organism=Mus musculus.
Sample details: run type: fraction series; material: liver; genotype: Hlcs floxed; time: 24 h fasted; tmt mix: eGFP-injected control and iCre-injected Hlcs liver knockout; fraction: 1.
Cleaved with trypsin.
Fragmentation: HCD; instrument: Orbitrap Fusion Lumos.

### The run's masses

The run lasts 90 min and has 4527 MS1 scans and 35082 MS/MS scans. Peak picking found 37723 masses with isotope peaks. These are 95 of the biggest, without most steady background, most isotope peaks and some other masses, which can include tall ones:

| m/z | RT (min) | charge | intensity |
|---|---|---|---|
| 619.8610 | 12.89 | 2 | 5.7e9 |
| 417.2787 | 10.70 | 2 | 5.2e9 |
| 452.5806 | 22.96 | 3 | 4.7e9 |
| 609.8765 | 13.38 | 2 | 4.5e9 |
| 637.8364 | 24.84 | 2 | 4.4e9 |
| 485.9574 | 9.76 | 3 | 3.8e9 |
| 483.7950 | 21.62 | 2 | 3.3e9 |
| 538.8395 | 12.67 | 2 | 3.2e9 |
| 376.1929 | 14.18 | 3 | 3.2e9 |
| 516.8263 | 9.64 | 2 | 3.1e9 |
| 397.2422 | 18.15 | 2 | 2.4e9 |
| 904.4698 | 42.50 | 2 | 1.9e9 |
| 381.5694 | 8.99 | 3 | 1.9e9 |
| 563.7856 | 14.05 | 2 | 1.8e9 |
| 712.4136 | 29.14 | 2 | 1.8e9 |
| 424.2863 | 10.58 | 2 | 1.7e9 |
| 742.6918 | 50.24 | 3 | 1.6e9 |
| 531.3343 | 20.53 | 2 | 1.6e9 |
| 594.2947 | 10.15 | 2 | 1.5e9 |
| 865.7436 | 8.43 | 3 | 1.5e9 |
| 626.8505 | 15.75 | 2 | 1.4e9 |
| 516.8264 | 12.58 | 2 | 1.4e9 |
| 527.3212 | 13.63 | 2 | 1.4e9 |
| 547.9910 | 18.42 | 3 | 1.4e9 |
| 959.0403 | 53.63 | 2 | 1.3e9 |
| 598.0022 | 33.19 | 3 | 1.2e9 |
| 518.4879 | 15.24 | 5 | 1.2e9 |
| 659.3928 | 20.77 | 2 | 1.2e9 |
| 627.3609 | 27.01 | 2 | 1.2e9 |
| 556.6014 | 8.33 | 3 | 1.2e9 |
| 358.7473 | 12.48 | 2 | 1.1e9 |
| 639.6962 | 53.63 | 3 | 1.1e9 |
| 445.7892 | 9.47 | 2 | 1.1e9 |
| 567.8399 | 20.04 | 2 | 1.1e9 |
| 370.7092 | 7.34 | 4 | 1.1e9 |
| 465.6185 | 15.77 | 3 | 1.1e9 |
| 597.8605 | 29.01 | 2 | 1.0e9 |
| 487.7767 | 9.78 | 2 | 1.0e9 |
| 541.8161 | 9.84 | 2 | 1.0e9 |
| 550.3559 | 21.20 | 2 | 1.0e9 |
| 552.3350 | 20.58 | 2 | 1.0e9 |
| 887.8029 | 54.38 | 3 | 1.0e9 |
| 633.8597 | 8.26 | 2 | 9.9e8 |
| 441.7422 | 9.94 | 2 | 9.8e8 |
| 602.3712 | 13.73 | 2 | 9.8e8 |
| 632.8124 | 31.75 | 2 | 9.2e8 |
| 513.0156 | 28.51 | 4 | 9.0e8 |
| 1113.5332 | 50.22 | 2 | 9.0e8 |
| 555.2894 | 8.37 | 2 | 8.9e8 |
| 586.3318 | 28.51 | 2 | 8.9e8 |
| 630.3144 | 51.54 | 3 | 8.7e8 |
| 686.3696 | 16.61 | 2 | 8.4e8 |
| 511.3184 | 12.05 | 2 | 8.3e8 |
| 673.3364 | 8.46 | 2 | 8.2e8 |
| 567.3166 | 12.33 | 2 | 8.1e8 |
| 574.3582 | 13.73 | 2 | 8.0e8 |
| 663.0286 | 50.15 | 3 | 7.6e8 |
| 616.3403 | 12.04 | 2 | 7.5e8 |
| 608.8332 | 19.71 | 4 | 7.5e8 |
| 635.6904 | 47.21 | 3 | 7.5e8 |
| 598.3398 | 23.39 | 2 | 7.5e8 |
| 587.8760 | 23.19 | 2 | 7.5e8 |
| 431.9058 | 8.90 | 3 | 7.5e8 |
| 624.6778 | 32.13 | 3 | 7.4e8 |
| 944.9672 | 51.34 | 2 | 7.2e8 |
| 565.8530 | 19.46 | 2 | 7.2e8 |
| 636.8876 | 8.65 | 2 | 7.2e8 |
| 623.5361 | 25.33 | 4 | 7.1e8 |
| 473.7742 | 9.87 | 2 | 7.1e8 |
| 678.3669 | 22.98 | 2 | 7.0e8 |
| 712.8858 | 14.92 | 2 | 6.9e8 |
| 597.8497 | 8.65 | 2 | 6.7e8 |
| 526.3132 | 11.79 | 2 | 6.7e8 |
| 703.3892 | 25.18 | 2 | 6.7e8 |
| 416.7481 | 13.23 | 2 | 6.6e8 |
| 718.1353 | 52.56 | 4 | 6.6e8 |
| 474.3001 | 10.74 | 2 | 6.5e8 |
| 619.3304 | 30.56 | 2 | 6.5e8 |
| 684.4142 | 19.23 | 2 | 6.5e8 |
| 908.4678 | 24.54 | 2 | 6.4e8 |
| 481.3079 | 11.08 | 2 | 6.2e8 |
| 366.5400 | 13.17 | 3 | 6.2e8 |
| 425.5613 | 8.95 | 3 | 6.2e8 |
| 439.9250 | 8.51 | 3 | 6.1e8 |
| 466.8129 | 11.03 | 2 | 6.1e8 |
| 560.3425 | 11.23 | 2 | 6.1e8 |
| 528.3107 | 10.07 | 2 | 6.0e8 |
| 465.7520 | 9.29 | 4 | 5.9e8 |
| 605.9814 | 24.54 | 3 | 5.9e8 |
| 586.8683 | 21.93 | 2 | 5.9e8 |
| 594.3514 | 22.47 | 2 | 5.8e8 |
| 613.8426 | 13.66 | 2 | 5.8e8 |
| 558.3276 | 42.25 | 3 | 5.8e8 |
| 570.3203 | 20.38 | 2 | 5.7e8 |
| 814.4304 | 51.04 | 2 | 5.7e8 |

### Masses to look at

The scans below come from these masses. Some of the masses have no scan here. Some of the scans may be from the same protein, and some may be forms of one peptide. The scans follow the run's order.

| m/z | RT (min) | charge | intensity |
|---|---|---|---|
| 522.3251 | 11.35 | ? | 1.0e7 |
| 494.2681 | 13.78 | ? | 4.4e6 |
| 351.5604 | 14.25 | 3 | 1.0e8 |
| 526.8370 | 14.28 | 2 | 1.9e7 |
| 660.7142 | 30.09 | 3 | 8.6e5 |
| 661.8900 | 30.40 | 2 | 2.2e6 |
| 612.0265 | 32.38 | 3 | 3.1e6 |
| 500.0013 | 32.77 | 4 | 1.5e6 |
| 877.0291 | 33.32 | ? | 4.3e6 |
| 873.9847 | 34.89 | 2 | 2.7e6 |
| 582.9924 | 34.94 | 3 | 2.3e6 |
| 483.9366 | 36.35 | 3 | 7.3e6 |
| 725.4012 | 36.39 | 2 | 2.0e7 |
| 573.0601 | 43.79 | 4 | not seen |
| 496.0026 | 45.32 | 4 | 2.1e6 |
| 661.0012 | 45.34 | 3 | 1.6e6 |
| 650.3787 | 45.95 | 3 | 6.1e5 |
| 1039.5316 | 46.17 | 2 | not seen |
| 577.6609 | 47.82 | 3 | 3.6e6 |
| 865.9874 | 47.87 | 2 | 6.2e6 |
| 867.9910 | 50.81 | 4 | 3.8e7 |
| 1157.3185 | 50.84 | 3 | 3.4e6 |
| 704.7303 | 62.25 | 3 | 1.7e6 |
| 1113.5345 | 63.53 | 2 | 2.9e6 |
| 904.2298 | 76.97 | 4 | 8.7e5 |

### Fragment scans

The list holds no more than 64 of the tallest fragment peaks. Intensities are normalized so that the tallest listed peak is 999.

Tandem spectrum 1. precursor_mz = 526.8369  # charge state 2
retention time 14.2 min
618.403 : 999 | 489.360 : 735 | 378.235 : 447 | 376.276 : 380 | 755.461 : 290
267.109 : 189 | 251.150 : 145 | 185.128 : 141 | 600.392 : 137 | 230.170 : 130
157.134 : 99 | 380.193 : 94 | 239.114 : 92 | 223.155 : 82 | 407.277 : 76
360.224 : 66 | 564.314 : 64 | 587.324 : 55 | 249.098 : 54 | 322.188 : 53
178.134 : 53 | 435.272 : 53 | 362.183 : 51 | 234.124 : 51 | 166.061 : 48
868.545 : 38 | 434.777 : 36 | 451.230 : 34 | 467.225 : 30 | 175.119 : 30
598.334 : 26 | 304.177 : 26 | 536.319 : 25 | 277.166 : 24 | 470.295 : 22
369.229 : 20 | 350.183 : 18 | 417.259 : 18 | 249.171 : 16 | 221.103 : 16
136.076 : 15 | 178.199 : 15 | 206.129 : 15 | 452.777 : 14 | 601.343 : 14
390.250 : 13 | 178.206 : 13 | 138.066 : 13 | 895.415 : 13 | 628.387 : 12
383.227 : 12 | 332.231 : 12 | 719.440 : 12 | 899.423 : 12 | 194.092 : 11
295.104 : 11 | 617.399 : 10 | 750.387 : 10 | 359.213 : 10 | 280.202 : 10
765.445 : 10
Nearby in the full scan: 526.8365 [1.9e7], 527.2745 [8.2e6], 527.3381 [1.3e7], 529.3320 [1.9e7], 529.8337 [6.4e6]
Ions assigned: 376.28 y1 | 489.36 y2 | 618.40 y3 | 755.46 y4 | 378.24 y4++ | 868.55 y5 | 434.78 y5++ | 470.30 y6++ | 185.13 b2 | 435.27 b4 | 564.31 b5 | 600.39 y3-H2O | 369.23 y4-H2O++ | 280.20 b3-H2O | 417.26 b4-H2O | 157.13 a2 | 407.28 a4 | 536.32 a5 | 223.16 internal-LH-CO | 239.11 internal-HE-CO | 249.10 internal-HE-H2O | 251.15 internal-LH | 267.11 internal-HE | 322.19 internal-ALH | 362.18 internal-LHE-H2O | 380.19 internal-LHE | 451.23 internal-ALHE | 230.17 intact tag
First choice: LALHELK[TMT6plex] - almost certain
Protein: GTP:AMP phosphotransferase AK3, mitochondrial (Ak3, Q9WTP7)

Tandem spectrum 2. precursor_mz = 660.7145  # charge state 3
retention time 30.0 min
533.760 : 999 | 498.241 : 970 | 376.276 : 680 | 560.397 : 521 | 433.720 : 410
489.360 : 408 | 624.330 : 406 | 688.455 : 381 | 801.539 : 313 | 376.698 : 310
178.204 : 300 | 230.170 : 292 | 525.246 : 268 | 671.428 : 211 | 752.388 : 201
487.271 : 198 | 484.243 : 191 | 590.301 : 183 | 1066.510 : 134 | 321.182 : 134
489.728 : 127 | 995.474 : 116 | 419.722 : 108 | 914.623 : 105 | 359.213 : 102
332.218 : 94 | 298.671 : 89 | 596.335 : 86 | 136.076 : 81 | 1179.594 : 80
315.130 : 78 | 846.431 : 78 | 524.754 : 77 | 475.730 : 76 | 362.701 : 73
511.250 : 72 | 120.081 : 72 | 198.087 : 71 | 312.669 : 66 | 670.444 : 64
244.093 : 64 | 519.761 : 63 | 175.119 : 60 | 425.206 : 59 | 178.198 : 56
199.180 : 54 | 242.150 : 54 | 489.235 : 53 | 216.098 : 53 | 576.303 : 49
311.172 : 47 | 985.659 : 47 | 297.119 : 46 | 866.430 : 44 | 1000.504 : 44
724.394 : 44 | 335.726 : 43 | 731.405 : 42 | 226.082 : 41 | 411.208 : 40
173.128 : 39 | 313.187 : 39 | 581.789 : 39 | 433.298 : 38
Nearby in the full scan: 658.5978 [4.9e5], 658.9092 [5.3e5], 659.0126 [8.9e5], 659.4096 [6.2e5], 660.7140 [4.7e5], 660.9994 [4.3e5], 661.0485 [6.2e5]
Ions assigned: 376.28 y1 | 489.36 y2 | 560.40 y3 | 688.46 y4 | 801.54 y5 | 914.62 y6 | 985.66 y7 | 359.21 b1 | 487.27 b2 | 624.33 b3 | 312.67 b3++ | 752.39 b4 | 376.70 b4++ | 866.43 b5 | 433.72 b5++ | 995.47 b6 | 498.24 b6++ | 1066.51 b7 | 533.76 b7++ | 1179.59 b8 | 590.30 b8++ | 670.44 y4-H2O | 671.43 y4-NH3 | 425.21 b5-NH3++ | 489.24 b6-H2O++ | 489.73 b6-NH3++ | 524.75 b7-H2O++ | 525.25 b7-NH3++ | 581.79 b8-NH3++ | 596.34 a3 | 724.39 a4 | 216.10 internal-NE-CO | 226.08 internal-NE-H2O | 242.15 internal-LQ | 244.09 internal-NE | 297.12 internal-NEA-H2O | 313.19 internal-LQA | 315.13 internal-NEA | 230.17 intact tag
First choice: [TMT6plex]-EQHQNEALLQAIK[TMT6plex] - almost certain
Protein: Tetratricopeptide repeat protein 4 (Ttc4, Q8R3H9)

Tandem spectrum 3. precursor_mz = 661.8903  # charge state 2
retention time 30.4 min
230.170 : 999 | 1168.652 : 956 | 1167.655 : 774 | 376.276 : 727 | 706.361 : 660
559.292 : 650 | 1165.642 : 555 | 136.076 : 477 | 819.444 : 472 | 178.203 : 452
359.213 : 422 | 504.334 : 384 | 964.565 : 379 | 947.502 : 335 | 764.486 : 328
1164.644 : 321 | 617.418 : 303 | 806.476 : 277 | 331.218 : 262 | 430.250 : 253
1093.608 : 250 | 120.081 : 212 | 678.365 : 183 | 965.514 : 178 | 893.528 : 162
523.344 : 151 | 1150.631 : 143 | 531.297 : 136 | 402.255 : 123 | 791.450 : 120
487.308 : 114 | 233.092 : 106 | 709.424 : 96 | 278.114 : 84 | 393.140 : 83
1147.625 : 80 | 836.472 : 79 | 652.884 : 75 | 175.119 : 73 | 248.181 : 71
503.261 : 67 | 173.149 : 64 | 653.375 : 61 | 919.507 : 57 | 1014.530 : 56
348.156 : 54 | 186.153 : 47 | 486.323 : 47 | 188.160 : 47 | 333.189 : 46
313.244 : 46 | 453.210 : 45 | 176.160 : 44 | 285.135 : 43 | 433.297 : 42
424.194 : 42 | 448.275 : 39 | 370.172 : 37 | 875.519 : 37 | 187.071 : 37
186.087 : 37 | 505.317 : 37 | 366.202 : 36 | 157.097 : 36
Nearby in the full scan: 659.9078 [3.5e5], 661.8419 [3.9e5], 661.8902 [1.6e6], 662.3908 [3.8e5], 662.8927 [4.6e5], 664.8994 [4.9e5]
Ions assigned: 376.28 y1 | 504.33 y2 | 617.42 y3 | 764.49 y4 | 893.53 y5 | 964.57 y6 | 359.21 b1 | 430.25 b2 | 559.29 b3 | 706.36 b4 | 819.44 b5 | 947.50 b6 | 486.32 y2-H2O | 487.31 y2-NH3 | 875.52 y5-H2O | 331.22 a1 | 402.26 a2 | 531.30 a3 | 678.37 a4 | 791.45 a5 | 919.51 a6 | 652.88 prec-H2O++ | 653.38 prec-NH3++ | 348.16 internal-AEF | 120.08 immonium F | 230.17 intact tag
First choice: [TMT6plex]-EAEFLQK[TMT6plex] - almost certain
Protein: Phosphatidylinositol 4-phosphate 5-kinase type-1 alpha (Pip5k1a, P70182) (or a close relative)

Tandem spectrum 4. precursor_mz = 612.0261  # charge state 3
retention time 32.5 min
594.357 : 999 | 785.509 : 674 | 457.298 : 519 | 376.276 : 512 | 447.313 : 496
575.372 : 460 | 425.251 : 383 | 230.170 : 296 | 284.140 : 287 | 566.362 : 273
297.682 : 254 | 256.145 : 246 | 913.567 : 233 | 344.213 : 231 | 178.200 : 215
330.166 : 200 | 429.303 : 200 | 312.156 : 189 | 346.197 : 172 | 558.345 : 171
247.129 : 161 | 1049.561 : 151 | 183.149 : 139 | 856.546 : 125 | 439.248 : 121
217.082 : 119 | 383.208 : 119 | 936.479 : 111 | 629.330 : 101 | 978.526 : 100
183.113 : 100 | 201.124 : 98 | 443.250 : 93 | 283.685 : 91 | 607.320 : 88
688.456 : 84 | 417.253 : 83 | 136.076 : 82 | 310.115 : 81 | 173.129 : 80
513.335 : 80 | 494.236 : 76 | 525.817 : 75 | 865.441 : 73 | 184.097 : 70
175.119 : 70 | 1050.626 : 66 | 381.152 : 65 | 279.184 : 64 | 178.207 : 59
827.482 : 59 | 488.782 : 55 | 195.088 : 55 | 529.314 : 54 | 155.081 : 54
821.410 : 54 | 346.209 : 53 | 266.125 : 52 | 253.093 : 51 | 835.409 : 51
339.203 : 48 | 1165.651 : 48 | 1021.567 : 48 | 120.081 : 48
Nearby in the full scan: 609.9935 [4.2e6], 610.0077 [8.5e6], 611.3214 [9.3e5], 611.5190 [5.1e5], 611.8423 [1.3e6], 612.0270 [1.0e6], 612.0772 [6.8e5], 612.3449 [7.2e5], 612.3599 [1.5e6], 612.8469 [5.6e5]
Ions assigned: 376.28 y1 | 447.31 y2 | 575.37 y3 | 688.46 y4 | 785.51 y5 | 856.55 y6 | 913.57 y7 | 1050.63 y8 | 525.82 y8++ | 1165.65 y9 | 201.12 b2 | 330.17 b3 | 443.25 b4 | 978.53 b9 | 1049.56 b10 | 429.30 y2-H2O | 558.35 y3-NH3 | 183.11 b2-H2O | 312.16 b3-H2O | 173.13 a2 | 1021.57 a10 | 266.13 internal-HGA | 310.12 internal-DHG | 339.20 internal-PIQ | 381.15 internal-DHGA | 230.17 intact tag
First choice: ISEILLDHGAPIQAK[TMT6plex] - almost certain
Protein: Ankyrin-1 (Ank1, Q02357)

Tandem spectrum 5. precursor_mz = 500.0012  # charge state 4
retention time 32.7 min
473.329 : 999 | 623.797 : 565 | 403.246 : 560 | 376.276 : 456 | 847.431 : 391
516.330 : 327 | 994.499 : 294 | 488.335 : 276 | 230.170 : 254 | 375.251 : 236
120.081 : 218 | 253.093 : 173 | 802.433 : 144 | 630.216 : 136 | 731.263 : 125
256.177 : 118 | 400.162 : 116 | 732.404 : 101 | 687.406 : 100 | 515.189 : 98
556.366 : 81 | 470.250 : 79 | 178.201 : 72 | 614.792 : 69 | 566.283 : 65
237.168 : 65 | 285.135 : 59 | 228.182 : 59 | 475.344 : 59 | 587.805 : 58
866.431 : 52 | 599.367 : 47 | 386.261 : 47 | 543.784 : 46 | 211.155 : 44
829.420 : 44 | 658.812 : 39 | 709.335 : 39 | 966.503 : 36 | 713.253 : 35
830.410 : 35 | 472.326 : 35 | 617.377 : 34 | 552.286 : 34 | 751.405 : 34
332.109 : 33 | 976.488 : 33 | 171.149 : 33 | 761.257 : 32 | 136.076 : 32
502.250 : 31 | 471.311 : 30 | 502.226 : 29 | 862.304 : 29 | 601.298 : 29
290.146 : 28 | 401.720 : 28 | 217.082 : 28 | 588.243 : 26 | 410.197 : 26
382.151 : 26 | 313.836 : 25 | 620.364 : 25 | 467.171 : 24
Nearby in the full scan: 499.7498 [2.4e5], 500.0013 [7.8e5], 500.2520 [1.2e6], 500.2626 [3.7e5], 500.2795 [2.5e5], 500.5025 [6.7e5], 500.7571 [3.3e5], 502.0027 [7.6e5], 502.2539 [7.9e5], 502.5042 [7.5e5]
Ions assigned: 376.28 y1 | 473.33 y2 | 237.17 y2++ | 620.36 y3 | 751.41 y4 | 866.43 y5 | 502.25 y6++ | 256.18 b2 | 403.25 b3 | 516.33 b4 | 617.38 b5 | 732.40 b6 | 847.43 b7 | 994.50 b8 | 566.28 b9++ | 623.80 b10++ | 556.37 y3-CH4SO | 687.41 y4-CH4SO | 802.43 y5-CH4SO | 470.25 y6-CH4SO++ | 120.08 b2-NH3++ | 599.37 b5-H2O | 829.42 b7-H2O | 830.41 b7-NH3 | 976.49 b8-H2O | 614.79 b10-H2O++ | 228.18 a2 | 375.25 a3 | 488.34 a4 | 966.50 a8 | 217.08 internal-TD | 253.09 internal-HD | 285.14 internal-FH | 332.11 internal-TDD | 400.16 internal-DFH | 515.19 internal-DDFH | 230.17 intact tag
First choice: RVFITDDFHDMM[Oxidation]PK[TMT6plex] - highly likely; or RVFITDDFHDM[Oxidation]MPK[TMT6plex] - less likely
The fragments leave the site open.
Protein: Endoplasmin (Hsp90b1, P08113)

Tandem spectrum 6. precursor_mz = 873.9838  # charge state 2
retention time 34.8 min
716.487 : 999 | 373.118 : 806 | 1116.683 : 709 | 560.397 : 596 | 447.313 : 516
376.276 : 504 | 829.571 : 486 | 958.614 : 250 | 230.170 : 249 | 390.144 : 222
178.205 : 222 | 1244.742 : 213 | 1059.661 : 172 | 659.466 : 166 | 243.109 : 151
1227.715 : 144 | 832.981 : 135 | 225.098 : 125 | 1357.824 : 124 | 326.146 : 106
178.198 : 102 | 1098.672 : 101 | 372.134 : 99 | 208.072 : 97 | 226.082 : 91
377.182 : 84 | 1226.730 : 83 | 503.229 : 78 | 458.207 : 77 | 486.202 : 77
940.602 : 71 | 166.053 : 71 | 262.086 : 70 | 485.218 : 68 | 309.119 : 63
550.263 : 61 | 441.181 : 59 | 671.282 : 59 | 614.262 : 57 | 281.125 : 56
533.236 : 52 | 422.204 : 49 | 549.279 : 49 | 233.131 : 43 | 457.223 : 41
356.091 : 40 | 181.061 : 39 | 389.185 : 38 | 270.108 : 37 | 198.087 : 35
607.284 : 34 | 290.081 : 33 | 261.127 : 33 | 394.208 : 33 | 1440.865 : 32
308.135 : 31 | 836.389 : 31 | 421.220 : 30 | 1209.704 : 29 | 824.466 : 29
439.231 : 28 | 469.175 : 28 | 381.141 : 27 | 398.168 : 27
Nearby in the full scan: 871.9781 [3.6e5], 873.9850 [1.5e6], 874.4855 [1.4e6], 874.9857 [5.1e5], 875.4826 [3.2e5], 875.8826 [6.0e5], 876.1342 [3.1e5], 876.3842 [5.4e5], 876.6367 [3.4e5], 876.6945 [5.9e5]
Ions assigned: 376.28 y1 | 447.31 y2 | 560.40 y3 | 659.47 y4 | 716.49 y5 | 829.57 y6 | 958.61 y7 | 1059.66 y8 | 1116.68 y9 | 1244.74 y10 | 1357.82 y11 | 243.11 b2 | 390.14 b3 | 503.23 b4 | 940.60 y7-H2O | 1098.67 y9-H2O | 1226.73 y10-H2O | 1227.72 y10-NH3 | 1440.87 y12-CH4SO | 225.10 b2-H2O | 226.08 b2-NH3 | 326.15 b3-CH4SO | 372.13 b3-H2O | 373.12 b3-NH3 | 439.23 b4-CH4SO | 485.22 b4-H2O | 486.20 b4-NH3 | 614.26 b5-NH3 | 671.28 b6-NH3 | 233.13 internal-M[Oxidation]L-CO | 261.13 internal-M[Oxidation]L | 262.09 internal-NM[Oxidation] | 389.19 internal-M[Oxidation]LQ | 230.17 intact tag
First choice: QNM[Oxidation]LQGTEIGVLAK[TMT6plex] - almost certain
Protein: GTP:AMP phosphotransferase AK3, mitochondrial (Ak3, Q9WTP7)

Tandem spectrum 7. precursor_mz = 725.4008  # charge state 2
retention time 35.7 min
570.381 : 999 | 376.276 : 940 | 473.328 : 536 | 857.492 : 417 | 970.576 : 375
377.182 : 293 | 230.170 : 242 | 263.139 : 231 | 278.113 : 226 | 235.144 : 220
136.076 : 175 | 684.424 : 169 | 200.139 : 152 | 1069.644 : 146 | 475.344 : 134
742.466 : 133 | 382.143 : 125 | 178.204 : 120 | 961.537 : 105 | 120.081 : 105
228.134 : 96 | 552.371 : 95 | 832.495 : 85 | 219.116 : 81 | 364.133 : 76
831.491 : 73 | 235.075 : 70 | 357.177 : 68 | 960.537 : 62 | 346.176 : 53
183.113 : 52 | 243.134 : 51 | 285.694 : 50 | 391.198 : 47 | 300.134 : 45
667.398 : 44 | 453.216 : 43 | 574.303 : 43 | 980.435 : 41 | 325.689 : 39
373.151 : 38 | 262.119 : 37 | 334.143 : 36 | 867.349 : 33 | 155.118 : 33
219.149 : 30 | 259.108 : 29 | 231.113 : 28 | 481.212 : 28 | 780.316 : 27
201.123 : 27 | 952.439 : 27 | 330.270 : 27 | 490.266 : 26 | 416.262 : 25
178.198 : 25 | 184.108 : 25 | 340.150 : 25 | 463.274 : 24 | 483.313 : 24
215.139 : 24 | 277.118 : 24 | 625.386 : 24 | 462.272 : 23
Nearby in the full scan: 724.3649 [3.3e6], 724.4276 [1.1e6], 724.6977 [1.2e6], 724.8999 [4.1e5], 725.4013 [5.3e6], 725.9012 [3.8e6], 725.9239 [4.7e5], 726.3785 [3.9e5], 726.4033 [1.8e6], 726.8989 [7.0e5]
Ions assigned: 376.28 y1 | 473.33 y2 | 570.38 y3 | 684.42 y4 | 831.49 y5 | 960.54 y6 | 263.14 b2 | 377.18 b3 | 490.27 b4 | 552.37 y3-H2O | 667.40 y4-NH3 | 235.14 a2 | 462.27 a4 | 200.14 internal-NI-CO | 215.14 internal-IE-CO | 228.13 internal-NI | 243.13 internal-IE | 259.11 internal-EF-H2O | 262.12 internal-FN | 277.12 internal-EF | 278.11 internal-YN | 357.18 internal-NIE | 391.20 internal-YNI | 120.08 immonium F | 136.08 immonium Y | 230.17 intact tag
First choice: VYNIEFNPPK[TMT6plex] - almost certain
Protein: GTP:AMP phosphotransferase AK3, mitochondrial (Ak3, Q9WTP7)

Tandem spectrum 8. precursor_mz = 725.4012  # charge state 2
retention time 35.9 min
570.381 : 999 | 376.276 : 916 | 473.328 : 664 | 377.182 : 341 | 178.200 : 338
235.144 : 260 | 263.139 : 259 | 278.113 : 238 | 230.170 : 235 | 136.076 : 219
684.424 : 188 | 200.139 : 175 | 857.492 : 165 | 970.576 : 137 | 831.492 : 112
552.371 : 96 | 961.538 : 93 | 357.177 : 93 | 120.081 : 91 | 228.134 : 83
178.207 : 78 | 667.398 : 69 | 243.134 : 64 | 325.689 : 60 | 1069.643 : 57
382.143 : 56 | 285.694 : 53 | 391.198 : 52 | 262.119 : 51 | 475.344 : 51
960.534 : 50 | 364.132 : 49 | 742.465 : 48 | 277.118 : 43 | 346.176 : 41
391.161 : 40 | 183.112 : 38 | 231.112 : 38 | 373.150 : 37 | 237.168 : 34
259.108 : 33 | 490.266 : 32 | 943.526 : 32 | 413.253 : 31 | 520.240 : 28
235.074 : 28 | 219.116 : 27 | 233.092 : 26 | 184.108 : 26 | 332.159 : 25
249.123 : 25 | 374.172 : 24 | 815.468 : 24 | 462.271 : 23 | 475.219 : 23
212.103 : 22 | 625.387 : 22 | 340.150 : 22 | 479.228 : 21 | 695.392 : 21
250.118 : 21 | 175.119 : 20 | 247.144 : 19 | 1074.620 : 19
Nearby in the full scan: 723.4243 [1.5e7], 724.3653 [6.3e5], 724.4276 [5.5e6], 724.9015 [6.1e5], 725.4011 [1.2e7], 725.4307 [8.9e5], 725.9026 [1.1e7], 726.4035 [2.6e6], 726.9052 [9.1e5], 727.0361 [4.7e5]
The same precursor as scan 7 and at about the same time. The peaks in common include scan 7's b3, b4, y1, y2, y3, y4, y5 and y6.
Ions assigned: 376.28 y1 | 473.33 y2 | 570.38 y3 | 684.42 y4 | 831.49 y5 | 960.53 y6 | 263.14 b2 | 377.18 b3 | 490.27 b4 | 552.37 y3-H2O | 667.40 y4-NH3 | 235.14 a2 | 462.27 a4 | 184.11 internal-NP-CO | 200.14 internal-NI-CO | 212.10 internal-NP | 228.13 internal-NI | 243.13 internal-IE | 249.12 internal-EF-CO | 250.12 internal-YN-CO | 259.11 internal-EF-H2O | 262.12 internal-FN | 277.12 internal-EF | 278.11 internal-YN | 357.18 internal-NIE | 373.15 internal-EFN-H2O | 391.16 internal-EFN | 391.20 internal-YNI | 520.24 internal-YNIE | 120.08 immonium F | 136.08 immonium Y | 230.17 intact tag
First choice: VYNIEFNPPK[TMT6plex] - almost certain
Protein: GTP:AMP phosphotransferase AK3, mitochondrial (Ak3, Q9WTP7)

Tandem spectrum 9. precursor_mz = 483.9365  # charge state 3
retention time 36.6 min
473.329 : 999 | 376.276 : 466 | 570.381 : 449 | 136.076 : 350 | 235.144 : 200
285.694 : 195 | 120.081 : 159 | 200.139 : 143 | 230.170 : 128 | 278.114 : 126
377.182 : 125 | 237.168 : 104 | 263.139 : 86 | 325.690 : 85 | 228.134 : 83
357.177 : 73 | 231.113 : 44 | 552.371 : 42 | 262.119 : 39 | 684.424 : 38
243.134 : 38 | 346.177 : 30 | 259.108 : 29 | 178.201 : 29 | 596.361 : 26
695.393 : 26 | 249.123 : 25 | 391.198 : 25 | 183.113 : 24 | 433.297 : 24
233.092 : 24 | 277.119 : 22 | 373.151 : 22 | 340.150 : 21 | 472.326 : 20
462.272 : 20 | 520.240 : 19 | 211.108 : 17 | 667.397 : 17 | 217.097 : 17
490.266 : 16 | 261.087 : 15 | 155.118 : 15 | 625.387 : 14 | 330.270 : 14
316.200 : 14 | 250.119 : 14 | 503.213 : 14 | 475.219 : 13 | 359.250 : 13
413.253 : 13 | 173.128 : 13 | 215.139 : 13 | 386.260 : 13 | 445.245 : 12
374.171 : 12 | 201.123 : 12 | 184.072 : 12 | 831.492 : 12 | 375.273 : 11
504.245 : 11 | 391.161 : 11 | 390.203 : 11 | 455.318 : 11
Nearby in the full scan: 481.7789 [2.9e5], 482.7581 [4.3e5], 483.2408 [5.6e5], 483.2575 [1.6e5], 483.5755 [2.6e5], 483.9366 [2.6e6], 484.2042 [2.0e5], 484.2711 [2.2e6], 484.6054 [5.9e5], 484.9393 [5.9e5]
The same neutral mass as scan 8, at another charge. Shared peaks include scan 8's b2, b3, b4, y1, y2, y3, y4 and y5.
Ions assigned: 376.28 y1 | 473.33 y2 | 237.17 y2++ | 570.38 y3 | 285.69 y3++ | 684.42 y4 | 831.49 y5 | 263.14 b2 | 377.18 b3 | 490.27 b4 | 359.25 y1-NH3 | 455.32 y2-H2O | 552.37 y3-H2O | 667.40 y4-NH3 | 235.14 a2 | 462.27 a4 | 200.14 internal-NI-CO | 215.14 internal-IE-CO | 228.13 internal-NI | 243.13 internal-IE | 249.12 internal-EF-CO | 250.12 internal-YN-CO | 259.11 internal-EF-H2O | 262.12 internal-FN | 277.12 internal-EF | 278.11 internal-YN | 357.18 internal-NIE | 373.15 internal-EFN-H2O | 390.20 internal-IEF | 391.16 internal-EFN | 391.20 internal-YNI | 504.25 internal-NIEF | 520.24 internal-YNIE | 120.08 immonium F | 136.08 immonium Y | 230.17 intact tag
First choice: VYNIEFNPPK[TMT6plex] - almost certain
Protein: GTP:AMP phosphotransferase AK3, mitochondrial (Ak3, Q9WTP7)

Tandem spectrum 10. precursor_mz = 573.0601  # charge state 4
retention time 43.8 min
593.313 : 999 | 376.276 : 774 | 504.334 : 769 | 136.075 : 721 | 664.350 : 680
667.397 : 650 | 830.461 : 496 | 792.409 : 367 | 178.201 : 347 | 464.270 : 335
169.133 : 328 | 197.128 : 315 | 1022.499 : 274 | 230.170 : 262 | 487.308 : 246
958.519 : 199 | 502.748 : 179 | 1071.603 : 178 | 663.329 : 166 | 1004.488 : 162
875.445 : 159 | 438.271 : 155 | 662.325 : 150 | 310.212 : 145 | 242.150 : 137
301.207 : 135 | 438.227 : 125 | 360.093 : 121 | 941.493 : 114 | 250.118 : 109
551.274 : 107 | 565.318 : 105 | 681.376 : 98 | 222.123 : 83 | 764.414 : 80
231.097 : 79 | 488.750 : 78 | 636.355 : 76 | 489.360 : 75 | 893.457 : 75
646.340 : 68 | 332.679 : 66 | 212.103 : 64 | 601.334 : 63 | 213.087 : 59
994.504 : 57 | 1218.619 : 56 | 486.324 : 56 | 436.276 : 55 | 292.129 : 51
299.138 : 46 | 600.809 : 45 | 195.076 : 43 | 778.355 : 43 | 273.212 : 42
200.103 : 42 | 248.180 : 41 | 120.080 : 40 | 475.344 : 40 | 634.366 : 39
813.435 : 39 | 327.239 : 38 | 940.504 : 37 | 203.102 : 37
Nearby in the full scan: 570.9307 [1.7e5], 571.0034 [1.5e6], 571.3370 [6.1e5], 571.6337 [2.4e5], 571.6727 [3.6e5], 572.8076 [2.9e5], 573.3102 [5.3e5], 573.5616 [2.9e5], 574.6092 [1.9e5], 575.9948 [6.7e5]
Ions assigned: 376.28 y1 | 504.33 y2 | 667.40 y3 | 830.46 y4 | 958.52 y5 | 1071.60 y6 | 634.37 y8++ | 813.44 y11++ | 301.21 b1 | 464.27 b2 | 593.31 b3 | 664.35 b4 | 792.41 b5 | 893.46 b6 | 1022.50 b7 | 1218.62 b9 | 486.32 y2-H2O | 487.31 y2-NH3 | 941.49 y5-NH3 | 646.34 b4-H2O | 875.45 b6-H2O | 1004.49 b7-H2O | 273.21 a1 | 436.28 a2 | 565.32 a3 | 636.36 a4 | 764.41 a5 | 994.50 a7 | 169.13 internal-PV-CO | 197.13 internal-PV | 200.10 internal-AQ | 203.10 internal-TE-CO | 213.09 internal-TE-H2O | 231.10 internal-TE | 242.15 internal-LQ | 292.13 internal-QY | 310.21 internal-PVL | 438.27 internal-PVLQ | 601.33 internal-PVLQY | 136.08 immonium Y | 230.17 intact tag
First choice: [TMT6plex]-AYEAQTEPVLQYYQK[TMT6plex] - almost certain
Protein: GTP:AMP phosphotransferase AK3, mitochondrial (Ak3, Q9WTP7)

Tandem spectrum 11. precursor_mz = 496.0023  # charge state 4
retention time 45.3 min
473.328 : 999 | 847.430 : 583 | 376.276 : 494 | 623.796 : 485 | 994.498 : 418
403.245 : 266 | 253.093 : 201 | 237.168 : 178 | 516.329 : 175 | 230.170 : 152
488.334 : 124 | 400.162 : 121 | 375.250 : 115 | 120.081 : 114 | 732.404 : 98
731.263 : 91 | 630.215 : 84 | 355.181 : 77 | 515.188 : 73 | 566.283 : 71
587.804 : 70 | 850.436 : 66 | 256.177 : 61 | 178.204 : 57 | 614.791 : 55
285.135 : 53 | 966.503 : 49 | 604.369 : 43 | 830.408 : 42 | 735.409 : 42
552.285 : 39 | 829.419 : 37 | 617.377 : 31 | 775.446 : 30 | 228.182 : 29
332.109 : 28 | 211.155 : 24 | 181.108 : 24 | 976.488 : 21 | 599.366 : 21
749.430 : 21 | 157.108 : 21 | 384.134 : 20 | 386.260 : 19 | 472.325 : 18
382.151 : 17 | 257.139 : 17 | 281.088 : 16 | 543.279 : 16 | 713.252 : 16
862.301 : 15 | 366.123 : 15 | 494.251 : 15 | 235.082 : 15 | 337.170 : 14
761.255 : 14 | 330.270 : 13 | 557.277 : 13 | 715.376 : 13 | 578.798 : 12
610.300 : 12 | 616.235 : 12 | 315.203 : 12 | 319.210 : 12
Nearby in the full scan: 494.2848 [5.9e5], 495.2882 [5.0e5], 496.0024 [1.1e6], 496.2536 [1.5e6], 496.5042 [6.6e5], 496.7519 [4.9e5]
Against scan 5, the neutral mass is about 16.00 Da lighter. The peaks in common include scan 5's b6, b7, b8, b9++, b10++, y1, y2 and y2++. Moved by the same mass, divided by the ion's charge: scan 5's y3 to 604.37, y4 to 735.41, y5 to 850.44, y6++ to 494.25.
Ions assigned: 376.28 y1 | 473.33 y2 | 237.17 y2++ | 604.37 y3 | 735.41 y4 | 850.44 y5 | 494.25 y6++ | 256.18 b2 | 403.25 b3 | 516.33 b4 | 617.38 b5 | 732.40 b6 | 847.43 b7 | 994.50 b8 | 566.28 b9++ | 623.80 b10++ | 120.08 b2-NH3++ | 599.37 b5-H2O | 715.38 b6-NH3 | 829.42 b7-H2O | 830.41 b7-NH3 | 976.49 b8-H2O | 557.28 b9-H2O++ | 614.79 b10-H2O++ | 228.18 a2 | 375.25 a3 | 488.33 a4 | 966.50 a8 | 253.09 internal-HD | 257.14 internal-FH-CO | 285.14 internal-FH | 332.11 internal-TDD | 384.13 internal-HDM | 400.16 internal-DFH | 515.19 internal-DDFH | 230.17 intact tag
First choice: RVFITDDFHDMMPK[TMT6plex] - almost certain
Protein: Endoplasmin (Hsp90b1, P08113)

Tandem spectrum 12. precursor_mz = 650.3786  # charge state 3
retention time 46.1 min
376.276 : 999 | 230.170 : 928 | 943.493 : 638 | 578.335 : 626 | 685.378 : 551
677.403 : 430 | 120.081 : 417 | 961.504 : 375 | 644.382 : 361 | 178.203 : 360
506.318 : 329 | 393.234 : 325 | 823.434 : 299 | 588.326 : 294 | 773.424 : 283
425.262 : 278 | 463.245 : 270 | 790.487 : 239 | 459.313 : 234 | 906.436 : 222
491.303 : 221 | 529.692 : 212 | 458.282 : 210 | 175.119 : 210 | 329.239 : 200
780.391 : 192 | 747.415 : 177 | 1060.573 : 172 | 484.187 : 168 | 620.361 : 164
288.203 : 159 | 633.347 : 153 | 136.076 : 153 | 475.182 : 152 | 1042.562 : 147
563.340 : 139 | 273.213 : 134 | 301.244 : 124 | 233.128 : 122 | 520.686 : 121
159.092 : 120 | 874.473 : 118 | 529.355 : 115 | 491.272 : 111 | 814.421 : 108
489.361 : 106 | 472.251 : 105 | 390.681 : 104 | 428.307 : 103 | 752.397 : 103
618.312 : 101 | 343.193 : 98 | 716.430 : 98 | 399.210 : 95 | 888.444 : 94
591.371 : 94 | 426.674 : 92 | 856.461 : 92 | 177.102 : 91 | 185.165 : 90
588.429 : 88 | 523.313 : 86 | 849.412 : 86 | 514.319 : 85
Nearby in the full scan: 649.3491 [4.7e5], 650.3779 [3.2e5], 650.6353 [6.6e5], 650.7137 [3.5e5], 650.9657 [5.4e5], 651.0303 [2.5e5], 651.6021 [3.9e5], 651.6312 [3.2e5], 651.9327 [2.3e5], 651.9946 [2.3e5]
Ions assigned: 376.28 y1 | 491.30 y2 | 578.34 y3 | 677.40 y4 | 790.49 y5 | 329.24 b1 | 428.31 b2 | 529.36 b3 | 644.38 b4 | 773.42 b5 | 874.47 b6 | 961.50 b7 | 1060.57 b8 | 856.46 b6-H2O | 943.49 b7-H2O | 1042.56 b8-H2O | 301.24 a1 | 230.17 intact tag
First choice: [TMT6plex]-VVTDETSVVLVSDK[TMT6plex] - almost certain
Protein: Ankyrin-1 (Ank1, Q02357)

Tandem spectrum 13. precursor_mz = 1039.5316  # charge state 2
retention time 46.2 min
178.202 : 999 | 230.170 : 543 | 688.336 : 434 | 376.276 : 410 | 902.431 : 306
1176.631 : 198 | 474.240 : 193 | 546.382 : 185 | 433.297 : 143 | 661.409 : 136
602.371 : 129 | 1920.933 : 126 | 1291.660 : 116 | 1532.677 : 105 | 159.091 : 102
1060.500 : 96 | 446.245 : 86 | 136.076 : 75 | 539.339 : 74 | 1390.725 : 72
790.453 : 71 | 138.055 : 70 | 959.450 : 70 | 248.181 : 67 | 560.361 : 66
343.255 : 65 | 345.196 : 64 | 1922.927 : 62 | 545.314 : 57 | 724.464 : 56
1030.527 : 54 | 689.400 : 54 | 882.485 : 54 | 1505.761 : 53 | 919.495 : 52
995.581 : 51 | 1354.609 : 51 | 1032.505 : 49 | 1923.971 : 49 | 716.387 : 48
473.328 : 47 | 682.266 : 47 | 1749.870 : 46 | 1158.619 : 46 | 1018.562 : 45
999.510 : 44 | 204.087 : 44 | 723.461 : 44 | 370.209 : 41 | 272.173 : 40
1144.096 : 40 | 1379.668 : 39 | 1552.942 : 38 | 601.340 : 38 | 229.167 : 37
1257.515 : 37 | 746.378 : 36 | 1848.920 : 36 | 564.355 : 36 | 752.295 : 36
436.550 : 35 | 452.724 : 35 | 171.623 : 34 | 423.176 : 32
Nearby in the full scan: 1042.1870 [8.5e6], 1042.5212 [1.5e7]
Ions assigned: 376.28 y1 | 433.30 y2 | 546.38 y3 | 661.41 y4 | 790.45 y5 | 919.50 y6 | 1018.56 y7 | 1176.63 y9 | 1291.66 y10 | 1390.73 y11 | 1505.76 y12 | 345.20 b1 | 474.24 b2 | 688.34 b4 | 902.43 b6 | 959.45 b7 | 1060.50 b8 | 1532.68 b12 | 1158.62 y9-H2O | 446.25 a2 | 545.31 a3 | 1032.51 a8 | 1030.53 prec-H2O++ | 230.17 intact tag
First choice: [TMT6plex]-DEVDVDGTVEEDLGK[TMT6plex] - almost certain
Protein: Endoplasmin (Hsp90b1, P08113)

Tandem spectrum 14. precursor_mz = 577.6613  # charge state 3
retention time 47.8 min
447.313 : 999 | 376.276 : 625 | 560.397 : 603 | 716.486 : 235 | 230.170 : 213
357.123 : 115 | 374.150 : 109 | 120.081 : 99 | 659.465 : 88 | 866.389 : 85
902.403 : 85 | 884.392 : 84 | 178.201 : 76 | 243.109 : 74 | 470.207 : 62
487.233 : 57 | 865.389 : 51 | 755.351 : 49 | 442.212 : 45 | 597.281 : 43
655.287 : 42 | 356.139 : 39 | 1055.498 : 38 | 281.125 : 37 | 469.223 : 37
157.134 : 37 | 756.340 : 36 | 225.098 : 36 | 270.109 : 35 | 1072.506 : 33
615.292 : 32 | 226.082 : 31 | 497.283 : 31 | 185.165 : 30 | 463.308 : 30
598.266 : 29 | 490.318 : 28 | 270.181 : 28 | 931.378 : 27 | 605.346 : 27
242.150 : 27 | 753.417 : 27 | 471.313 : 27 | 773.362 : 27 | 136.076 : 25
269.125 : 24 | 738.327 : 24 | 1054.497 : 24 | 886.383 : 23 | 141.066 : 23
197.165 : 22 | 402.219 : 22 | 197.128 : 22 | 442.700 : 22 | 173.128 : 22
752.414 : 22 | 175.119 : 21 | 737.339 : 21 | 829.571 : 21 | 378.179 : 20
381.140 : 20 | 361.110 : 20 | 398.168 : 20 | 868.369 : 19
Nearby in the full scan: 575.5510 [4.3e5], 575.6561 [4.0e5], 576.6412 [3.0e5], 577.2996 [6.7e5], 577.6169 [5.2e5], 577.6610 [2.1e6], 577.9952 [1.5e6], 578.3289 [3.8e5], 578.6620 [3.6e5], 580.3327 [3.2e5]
Relative to scan 6, the neutral mass is about 15.99 Da lighter. Shared peaks include scan 6's b2, y1, y2, y3, y4, y5 and y6. Shifted by that mass: scan 6's b3 to 374.15, b4 to 487.23.
Ions assigned: 376.28 y1 | 447.31 y2 | 560.40 y3 | 659.47 y4 | 716.49 y5 | 829.57 y6 | 243.11 b2 | 374.15 b3 | 487.23 b4 | 615.29 b5 | 773.36 b7 | 902.40 b8 | 1072.51 b10 | 225.10 b2-H2O | 226.08 b2-NH3 | 356.14 b3-H2O | 357.12 b3-NH3 | 469.22 b4-H2O | 470.21 b4-NH3 | 597.28 b5-H2O | 598.27 b5-NH3 | 655.29 b6-NH3 | 755.35 b7-H2O | 756.34 b7-NH3 | 884.39 b8-H2O | 1054.50 b10-H2O | 242.15 internal-LQ | 270.18 internal-IGV | 230.17 intact tag
First choice: QNMLQGTEIGVLAK[TMT6plex] - almost certain
Protein: GTP:AMP phosphotransferase AK3, mitochondrial (Ak3, Q9WTP7)

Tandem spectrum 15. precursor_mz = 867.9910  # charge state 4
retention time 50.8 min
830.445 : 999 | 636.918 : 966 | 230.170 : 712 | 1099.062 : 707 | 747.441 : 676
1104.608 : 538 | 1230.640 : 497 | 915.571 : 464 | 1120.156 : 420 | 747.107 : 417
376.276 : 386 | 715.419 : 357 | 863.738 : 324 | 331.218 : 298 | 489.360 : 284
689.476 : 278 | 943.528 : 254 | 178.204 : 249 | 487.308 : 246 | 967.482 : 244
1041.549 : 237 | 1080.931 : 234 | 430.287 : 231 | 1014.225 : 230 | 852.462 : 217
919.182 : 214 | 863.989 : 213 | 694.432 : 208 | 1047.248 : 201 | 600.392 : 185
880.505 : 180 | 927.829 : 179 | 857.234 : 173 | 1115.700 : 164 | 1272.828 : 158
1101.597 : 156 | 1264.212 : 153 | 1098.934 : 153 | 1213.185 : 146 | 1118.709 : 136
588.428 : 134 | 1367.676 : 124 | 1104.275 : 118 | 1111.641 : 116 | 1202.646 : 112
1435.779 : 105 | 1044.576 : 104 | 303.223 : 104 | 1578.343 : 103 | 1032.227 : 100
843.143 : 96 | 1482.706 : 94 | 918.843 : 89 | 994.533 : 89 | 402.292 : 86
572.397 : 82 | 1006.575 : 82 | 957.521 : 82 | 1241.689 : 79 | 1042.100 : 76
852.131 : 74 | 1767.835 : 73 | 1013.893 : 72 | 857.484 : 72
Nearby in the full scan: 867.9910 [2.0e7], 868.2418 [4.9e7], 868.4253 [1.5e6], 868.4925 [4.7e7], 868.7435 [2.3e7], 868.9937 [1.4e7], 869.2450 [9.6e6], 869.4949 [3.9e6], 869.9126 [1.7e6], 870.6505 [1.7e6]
Ions assigned: 376.28 y1 | 489.36 y2 | 588.43 y3 | 689.48 y4 | 915.57 y6 | 1272.83 y7 | 636.92 y7++ | 694.43 y8++ | 1120.16 y15++ | 747.11 y15+++ | 1213.19 y17++ | 880.51 y19+++ | 918.84 y20+++ | 1013.89 y23+++ | 331.22 b1 | 430.29 b2 | 487.31 b3 | 600.39 b4 | 715.42 b5 | 830.45 b6 | 943.53 b7 | 1044.58 b8 | 1101.60 b9 | 1230.64 b10 | 1041.55 b17++ | 1099.06 b18++ | 852.13 b19+++ | 1006.58 y13-NH3++ | 1111.64 y15-NH3++ | 303.22 a1 | 402.29 a2 | 572.40 a4 | 1202.65 a10 | 863.74 prec-NH3++++ | 230.17 intact tag | 747.44 y15+++ 13C | 852.46 b19+++ 13C | 863.99 prec-NH3++++ 13C | 919.18 y20+++ 13C | 1014.23 y23+++ 13C
First choice: [TMT6plex]-TVGIDDLTGEPLIQREDDK[TMT6plex]PETVIK[TMT6plex] - almost certain
Protein: GTP:AMP phosphotransferase AK3, mitochondrial (Ak3, Q9WTP7)

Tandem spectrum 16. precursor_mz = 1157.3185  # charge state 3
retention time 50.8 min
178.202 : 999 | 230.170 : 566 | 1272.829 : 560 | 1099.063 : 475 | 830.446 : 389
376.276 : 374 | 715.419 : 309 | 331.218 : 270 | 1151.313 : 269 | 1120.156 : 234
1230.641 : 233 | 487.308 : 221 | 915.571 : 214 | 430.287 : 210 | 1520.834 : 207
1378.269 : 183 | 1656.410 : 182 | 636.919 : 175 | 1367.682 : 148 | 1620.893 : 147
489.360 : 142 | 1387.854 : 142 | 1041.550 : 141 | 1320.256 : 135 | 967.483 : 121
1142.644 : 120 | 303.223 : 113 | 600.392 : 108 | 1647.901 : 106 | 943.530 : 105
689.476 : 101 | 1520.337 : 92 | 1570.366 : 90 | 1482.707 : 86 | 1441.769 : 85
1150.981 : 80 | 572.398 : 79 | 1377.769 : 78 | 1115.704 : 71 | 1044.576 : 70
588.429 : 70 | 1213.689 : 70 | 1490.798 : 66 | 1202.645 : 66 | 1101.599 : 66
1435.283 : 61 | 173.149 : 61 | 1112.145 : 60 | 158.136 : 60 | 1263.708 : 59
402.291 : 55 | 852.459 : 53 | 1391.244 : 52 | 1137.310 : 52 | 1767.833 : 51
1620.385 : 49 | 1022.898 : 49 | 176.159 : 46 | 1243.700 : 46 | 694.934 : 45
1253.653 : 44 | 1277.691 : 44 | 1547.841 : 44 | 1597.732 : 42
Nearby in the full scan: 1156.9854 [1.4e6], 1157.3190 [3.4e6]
Ions assigned: 376.28 y1 | 489.36 y2 | 588.43 y3 | 689.48 y4 | 915.57 y6 | 1272.83 y7 | 636.92 y7++ | 1387.85 y8 | 1120.16 y15++ | 1263.71 y18++ | 1320.26 y19++ | 1377.77 y20++ | 1435.28 y21++ | 1520.34 y23++ | 331.22 b1 | 430.29 b2 | 487.31 b3 | 600.39 b4 | 715.42 b5 | 830.45 b6 | 943.53 b7 | 1044.58 b8 | 1101.60 b9 | 1230.64 b10 | 1041.55 b17++ | 1099.06 b18++ | 1277.69 b19++ | 1490.80 b23++ | 303.22 a1 | 402.29 a2 | 572.40 a4 | 1202.65 a10 | 1150.98 prec-H2O+++ | 1151.31 prec-NH3+++ | 230.17 intact tag | 1378.27 y20++ 13C | 1520.83 y23++ 13C
First choice: [TMT6plex]-TVGIDDLTGEPLIQREDDK[TMT6plex]PETVIK[TMT6plex] at M+1 - almost certain
Protein: GTP:AMP phosphotransferase AK3, mitochondrial (Ak3, Q9WTP7)

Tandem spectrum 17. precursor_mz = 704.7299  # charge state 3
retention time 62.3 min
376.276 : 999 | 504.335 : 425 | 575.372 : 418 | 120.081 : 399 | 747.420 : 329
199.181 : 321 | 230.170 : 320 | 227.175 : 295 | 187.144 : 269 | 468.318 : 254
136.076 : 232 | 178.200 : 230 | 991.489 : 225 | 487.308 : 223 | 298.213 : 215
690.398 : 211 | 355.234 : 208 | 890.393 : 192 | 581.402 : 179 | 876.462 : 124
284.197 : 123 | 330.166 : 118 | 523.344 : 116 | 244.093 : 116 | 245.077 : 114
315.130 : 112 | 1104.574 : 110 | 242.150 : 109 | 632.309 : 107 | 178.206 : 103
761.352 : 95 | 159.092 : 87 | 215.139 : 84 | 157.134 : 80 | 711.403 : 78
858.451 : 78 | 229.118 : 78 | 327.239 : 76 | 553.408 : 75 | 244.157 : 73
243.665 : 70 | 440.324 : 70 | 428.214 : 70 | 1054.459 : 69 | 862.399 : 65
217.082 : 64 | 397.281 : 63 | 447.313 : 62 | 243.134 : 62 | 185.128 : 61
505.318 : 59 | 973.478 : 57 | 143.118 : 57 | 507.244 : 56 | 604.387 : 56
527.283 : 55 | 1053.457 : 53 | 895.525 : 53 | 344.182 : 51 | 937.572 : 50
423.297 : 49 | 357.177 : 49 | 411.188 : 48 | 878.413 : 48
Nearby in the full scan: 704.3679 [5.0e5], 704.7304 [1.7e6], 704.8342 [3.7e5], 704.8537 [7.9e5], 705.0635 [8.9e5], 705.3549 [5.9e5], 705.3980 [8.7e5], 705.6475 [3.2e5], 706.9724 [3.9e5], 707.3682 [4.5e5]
Ions assigned: 376.28 y1 | 504.34 y2 | 575.37 y3 | 690.40 y4 | 747.42 y5 | 876.46 y6 | 991.49 y7 | 1104.57 y8 | 227.18 b2 | 298.21 b3 | 468.32 b5 | 581.40 b6 | 937.57 b9 | 487.31 y2-NH3 | 244.16 y2-NH3++ | 858.45 y6-H2O | 973.48 y7-H2O | 199.18 a2 | 440.32 a5 | 553.41 a6 | 157.13 internal-LA-CO | 185.13 internal-LA | 217.08 internal-DE-CO | 229.12 internal-LD | 242.15 internal-AIG | 244.09 internal-NE | 245.08 internal-DE | 284.20 internal-IGL | 315.13 internal-NEA | 355.23 internal-LAIG | 357.18 internal-INE | 397.28 internal-IGLI | 428.21 internal-INEA | 230.17 intact tag
First choice: ILAIGLINEALDEGDAQK[TMT6plex] - almost certain
Protein: Ras GTPase-activating-like protein IQGAP1 (Iqgap1, Q9JKF1)

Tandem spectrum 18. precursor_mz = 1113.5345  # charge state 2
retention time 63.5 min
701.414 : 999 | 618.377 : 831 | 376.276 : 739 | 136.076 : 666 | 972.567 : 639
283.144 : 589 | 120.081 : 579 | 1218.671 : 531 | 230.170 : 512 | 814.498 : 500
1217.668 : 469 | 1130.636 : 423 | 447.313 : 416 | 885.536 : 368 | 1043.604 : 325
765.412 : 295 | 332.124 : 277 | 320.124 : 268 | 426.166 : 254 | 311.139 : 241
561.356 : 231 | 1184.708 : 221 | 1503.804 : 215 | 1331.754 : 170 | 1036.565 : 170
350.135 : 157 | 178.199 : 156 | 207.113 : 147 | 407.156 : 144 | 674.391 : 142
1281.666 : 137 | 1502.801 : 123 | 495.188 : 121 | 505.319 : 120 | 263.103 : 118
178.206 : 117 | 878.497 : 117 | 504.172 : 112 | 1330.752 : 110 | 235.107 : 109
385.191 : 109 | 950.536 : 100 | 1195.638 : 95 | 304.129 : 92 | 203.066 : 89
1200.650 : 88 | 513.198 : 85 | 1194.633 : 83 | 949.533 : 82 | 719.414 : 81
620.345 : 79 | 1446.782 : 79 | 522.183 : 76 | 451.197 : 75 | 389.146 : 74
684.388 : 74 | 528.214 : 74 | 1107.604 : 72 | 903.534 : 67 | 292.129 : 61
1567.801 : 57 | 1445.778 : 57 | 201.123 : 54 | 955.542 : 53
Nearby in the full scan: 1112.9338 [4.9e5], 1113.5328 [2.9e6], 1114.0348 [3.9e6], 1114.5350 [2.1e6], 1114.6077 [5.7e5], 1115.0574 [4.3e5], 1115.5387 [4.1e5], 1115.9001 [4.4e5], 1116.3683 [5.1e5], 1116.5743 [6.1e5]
Ions assigned: -
First choice: unknown

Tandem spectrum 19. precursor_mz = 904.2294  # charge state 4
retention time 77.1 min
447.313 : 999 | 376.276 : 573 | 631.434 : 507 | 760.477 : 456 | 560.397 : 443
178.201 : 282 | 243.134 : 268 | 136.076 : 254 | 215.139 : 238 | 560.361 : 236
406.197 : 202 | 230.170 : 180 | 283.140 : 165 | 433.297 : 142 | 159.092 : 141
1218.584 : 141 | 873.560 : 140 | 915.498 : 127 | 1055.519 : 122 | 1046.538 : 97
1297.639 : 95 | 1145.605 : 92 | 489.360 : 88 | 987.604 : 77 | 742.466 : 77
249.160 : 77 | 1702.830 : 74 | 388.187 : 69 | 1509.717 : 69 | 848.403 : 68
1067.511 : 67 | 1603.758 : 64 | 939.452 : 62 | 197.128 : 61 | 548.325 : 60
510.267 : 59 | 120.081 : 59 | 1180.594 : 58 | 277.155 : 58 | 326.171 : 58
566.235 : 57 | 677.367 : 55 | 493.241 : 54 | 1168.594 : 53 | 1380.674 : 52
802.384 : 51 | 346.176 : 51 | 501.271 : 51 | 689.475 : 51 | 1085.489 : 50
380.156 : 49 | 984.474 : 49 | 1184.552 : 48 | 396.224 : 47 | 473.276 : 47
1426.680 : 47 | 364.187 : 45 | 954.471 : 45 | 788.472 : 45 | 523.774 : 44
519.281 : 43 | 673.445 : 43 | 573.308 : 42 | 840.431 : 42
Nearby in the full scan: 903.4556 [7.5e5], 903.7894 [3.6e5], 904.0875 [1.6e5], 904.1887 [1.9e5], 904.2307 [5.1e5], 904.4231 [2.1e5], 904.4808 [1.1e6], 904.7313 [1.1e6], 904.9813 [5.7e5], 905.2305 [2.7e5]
Ions assigned: 376.28 y1 | 447.31 y2 | 560.40 y3 | 631.43 y4 | 760.48 y5 | 873.56 y6 | 987.60 y7 | 243.13 b2 | 406.20 b3 | 519.28 b4 | 848.40 b7 | 1603.76 b13 | 802.38 b13++ | 1702.83 b14 | 742.47 y5-H2O | 388.19 b3-H2O | 501.27 b4-H2O | 215.14 a2 | 249.16 internal-LY-CO | 277.16 internal-LY | 283.14 internal-PAN | 396.22 internal-PANL | 136.08 immonium Y | 159.09 immonium W | 230.17 intact tag
First choice: ELYIEEALQNERDVLETLWGGPANLEAIAK[TMT6plex] - highly likely
Protein: Ethylmalonyl-CoA decarboxylase (Echdc1, Q9D9V3)

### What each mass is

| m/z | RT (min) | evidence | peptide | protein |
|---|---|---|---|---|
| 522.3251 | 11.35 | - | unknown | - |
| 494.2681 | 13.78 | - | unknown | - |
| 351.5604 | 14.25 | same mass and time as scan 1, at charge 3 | LALHELK[TMT6plex] | Ak3 |
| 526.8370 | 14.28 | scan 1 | LALHELK[TMT6plex] | Ak3 |
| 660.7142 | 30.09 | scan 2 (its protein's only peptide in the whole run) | [TMT6plex]-EQHQNEALLQAIK[TMT6plex] | Ttc4 (rests on one peptide) |
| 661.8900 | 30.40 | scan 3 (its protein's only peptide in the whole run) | [TMT6plex]-EAEFLQK[TMT6plex] | Pip5k1a (or a close relative) (rests on one peptide) |
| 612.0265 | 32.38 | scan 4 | ISEILLDHGAPIQAK[TMT6plex] | Ank1 |
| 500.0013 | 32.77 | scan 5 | RVFITDDFHDMM[Oxidation]PK[TMT6plex] (site uncertain) | Hsp90b1 |
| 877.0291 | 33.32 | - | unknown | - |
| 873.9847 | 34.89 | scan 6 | QNM[Oxidation]LQGTEIGVLAK[TMT6plex] | Ak3 |
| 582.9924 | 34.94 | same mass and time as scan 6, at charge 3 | QNM[Oxidation]LQGTEIGVLAK[TMT6plex] | Ak3 |
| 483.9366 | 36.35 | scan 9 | VYNIEFNPPK[TMT6plex] | Ak3 |
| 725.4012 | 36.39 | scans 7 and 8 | VYNIEFNPPK[TMT6plex] | Ak3 |
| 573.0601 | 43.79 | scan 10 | [TMT6plex]-AYEAQTEPVLQYYQK[TMT6plex] | Ak3 |
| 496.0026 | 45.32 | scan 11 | RVFITDDFHDMMPK[TMT6plex] | Hsp90b1 |
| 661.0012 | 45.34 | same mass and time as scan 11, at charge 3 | RVFITDDFHDMMPK[TMT6plex] | Hsp90b1 |
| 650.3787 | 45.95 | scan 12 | [TMT6plex]-VVTDETSVVLVSDK[TMT6plex] | Ank1 |
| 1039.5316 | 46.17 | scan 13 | [TMT6plex]-DEVDVDGTVEEDLGK[TMT6plex] | Hsp90b1 |
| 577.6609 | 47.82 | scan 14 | QNMLQGTEIGVLAK[TMT6plex] | Ak3 |
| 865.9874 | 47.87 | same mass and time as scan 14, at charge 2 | QNMLQGTEIGVLAK[TMT6plex] | Ak3 |
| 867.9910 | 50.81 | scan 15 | [TMT6plex]-TVGIDDLTGEPLIQREDDK[TMT6plex]PETVIK[TMT6plex] | Ak3 |
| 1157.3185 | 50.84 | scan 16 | [TMT6plex]-TVGIDDLTGEPLIQREDDK[TMT6plex]PETVIK[TMT6plex] at M+1 | Ak3 |
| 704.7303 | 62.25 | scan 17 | ILAIGLINEALDEGDAQK[TMT6plex] | Iqgap1 |
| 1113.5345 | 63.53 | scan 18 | unknown | - |
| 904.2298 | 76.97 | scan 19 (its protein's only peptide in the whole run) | ELYIEEALQNERDVLETLWGGPANLEAIAK[TMT6plex] | Echdc1 (rests on one peptide) |

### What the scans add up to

- Scans 1, 6, 7, 8, 9, 10, 14, 15 and 16: 5 peptides of GTP:AMP phosphotransferase AK3, mitochondrial (Ak3, Q9WTP7). These scans cover residues 44-57, 74-80, 137-171 and 175-189 of its 227 residues.
- Scans 4 and 12: 2 peptides of Ankyrin-1 (Ank1, Q02357). These scans cover residues 283-297 and 784-797 of its 1862 residues.
- Scans 5, 11 and 13: 2 peptides of Endoplasmin (Hsp90b1, P08113). These scans cover residues 23-37 and 415-428 of its 802 residues.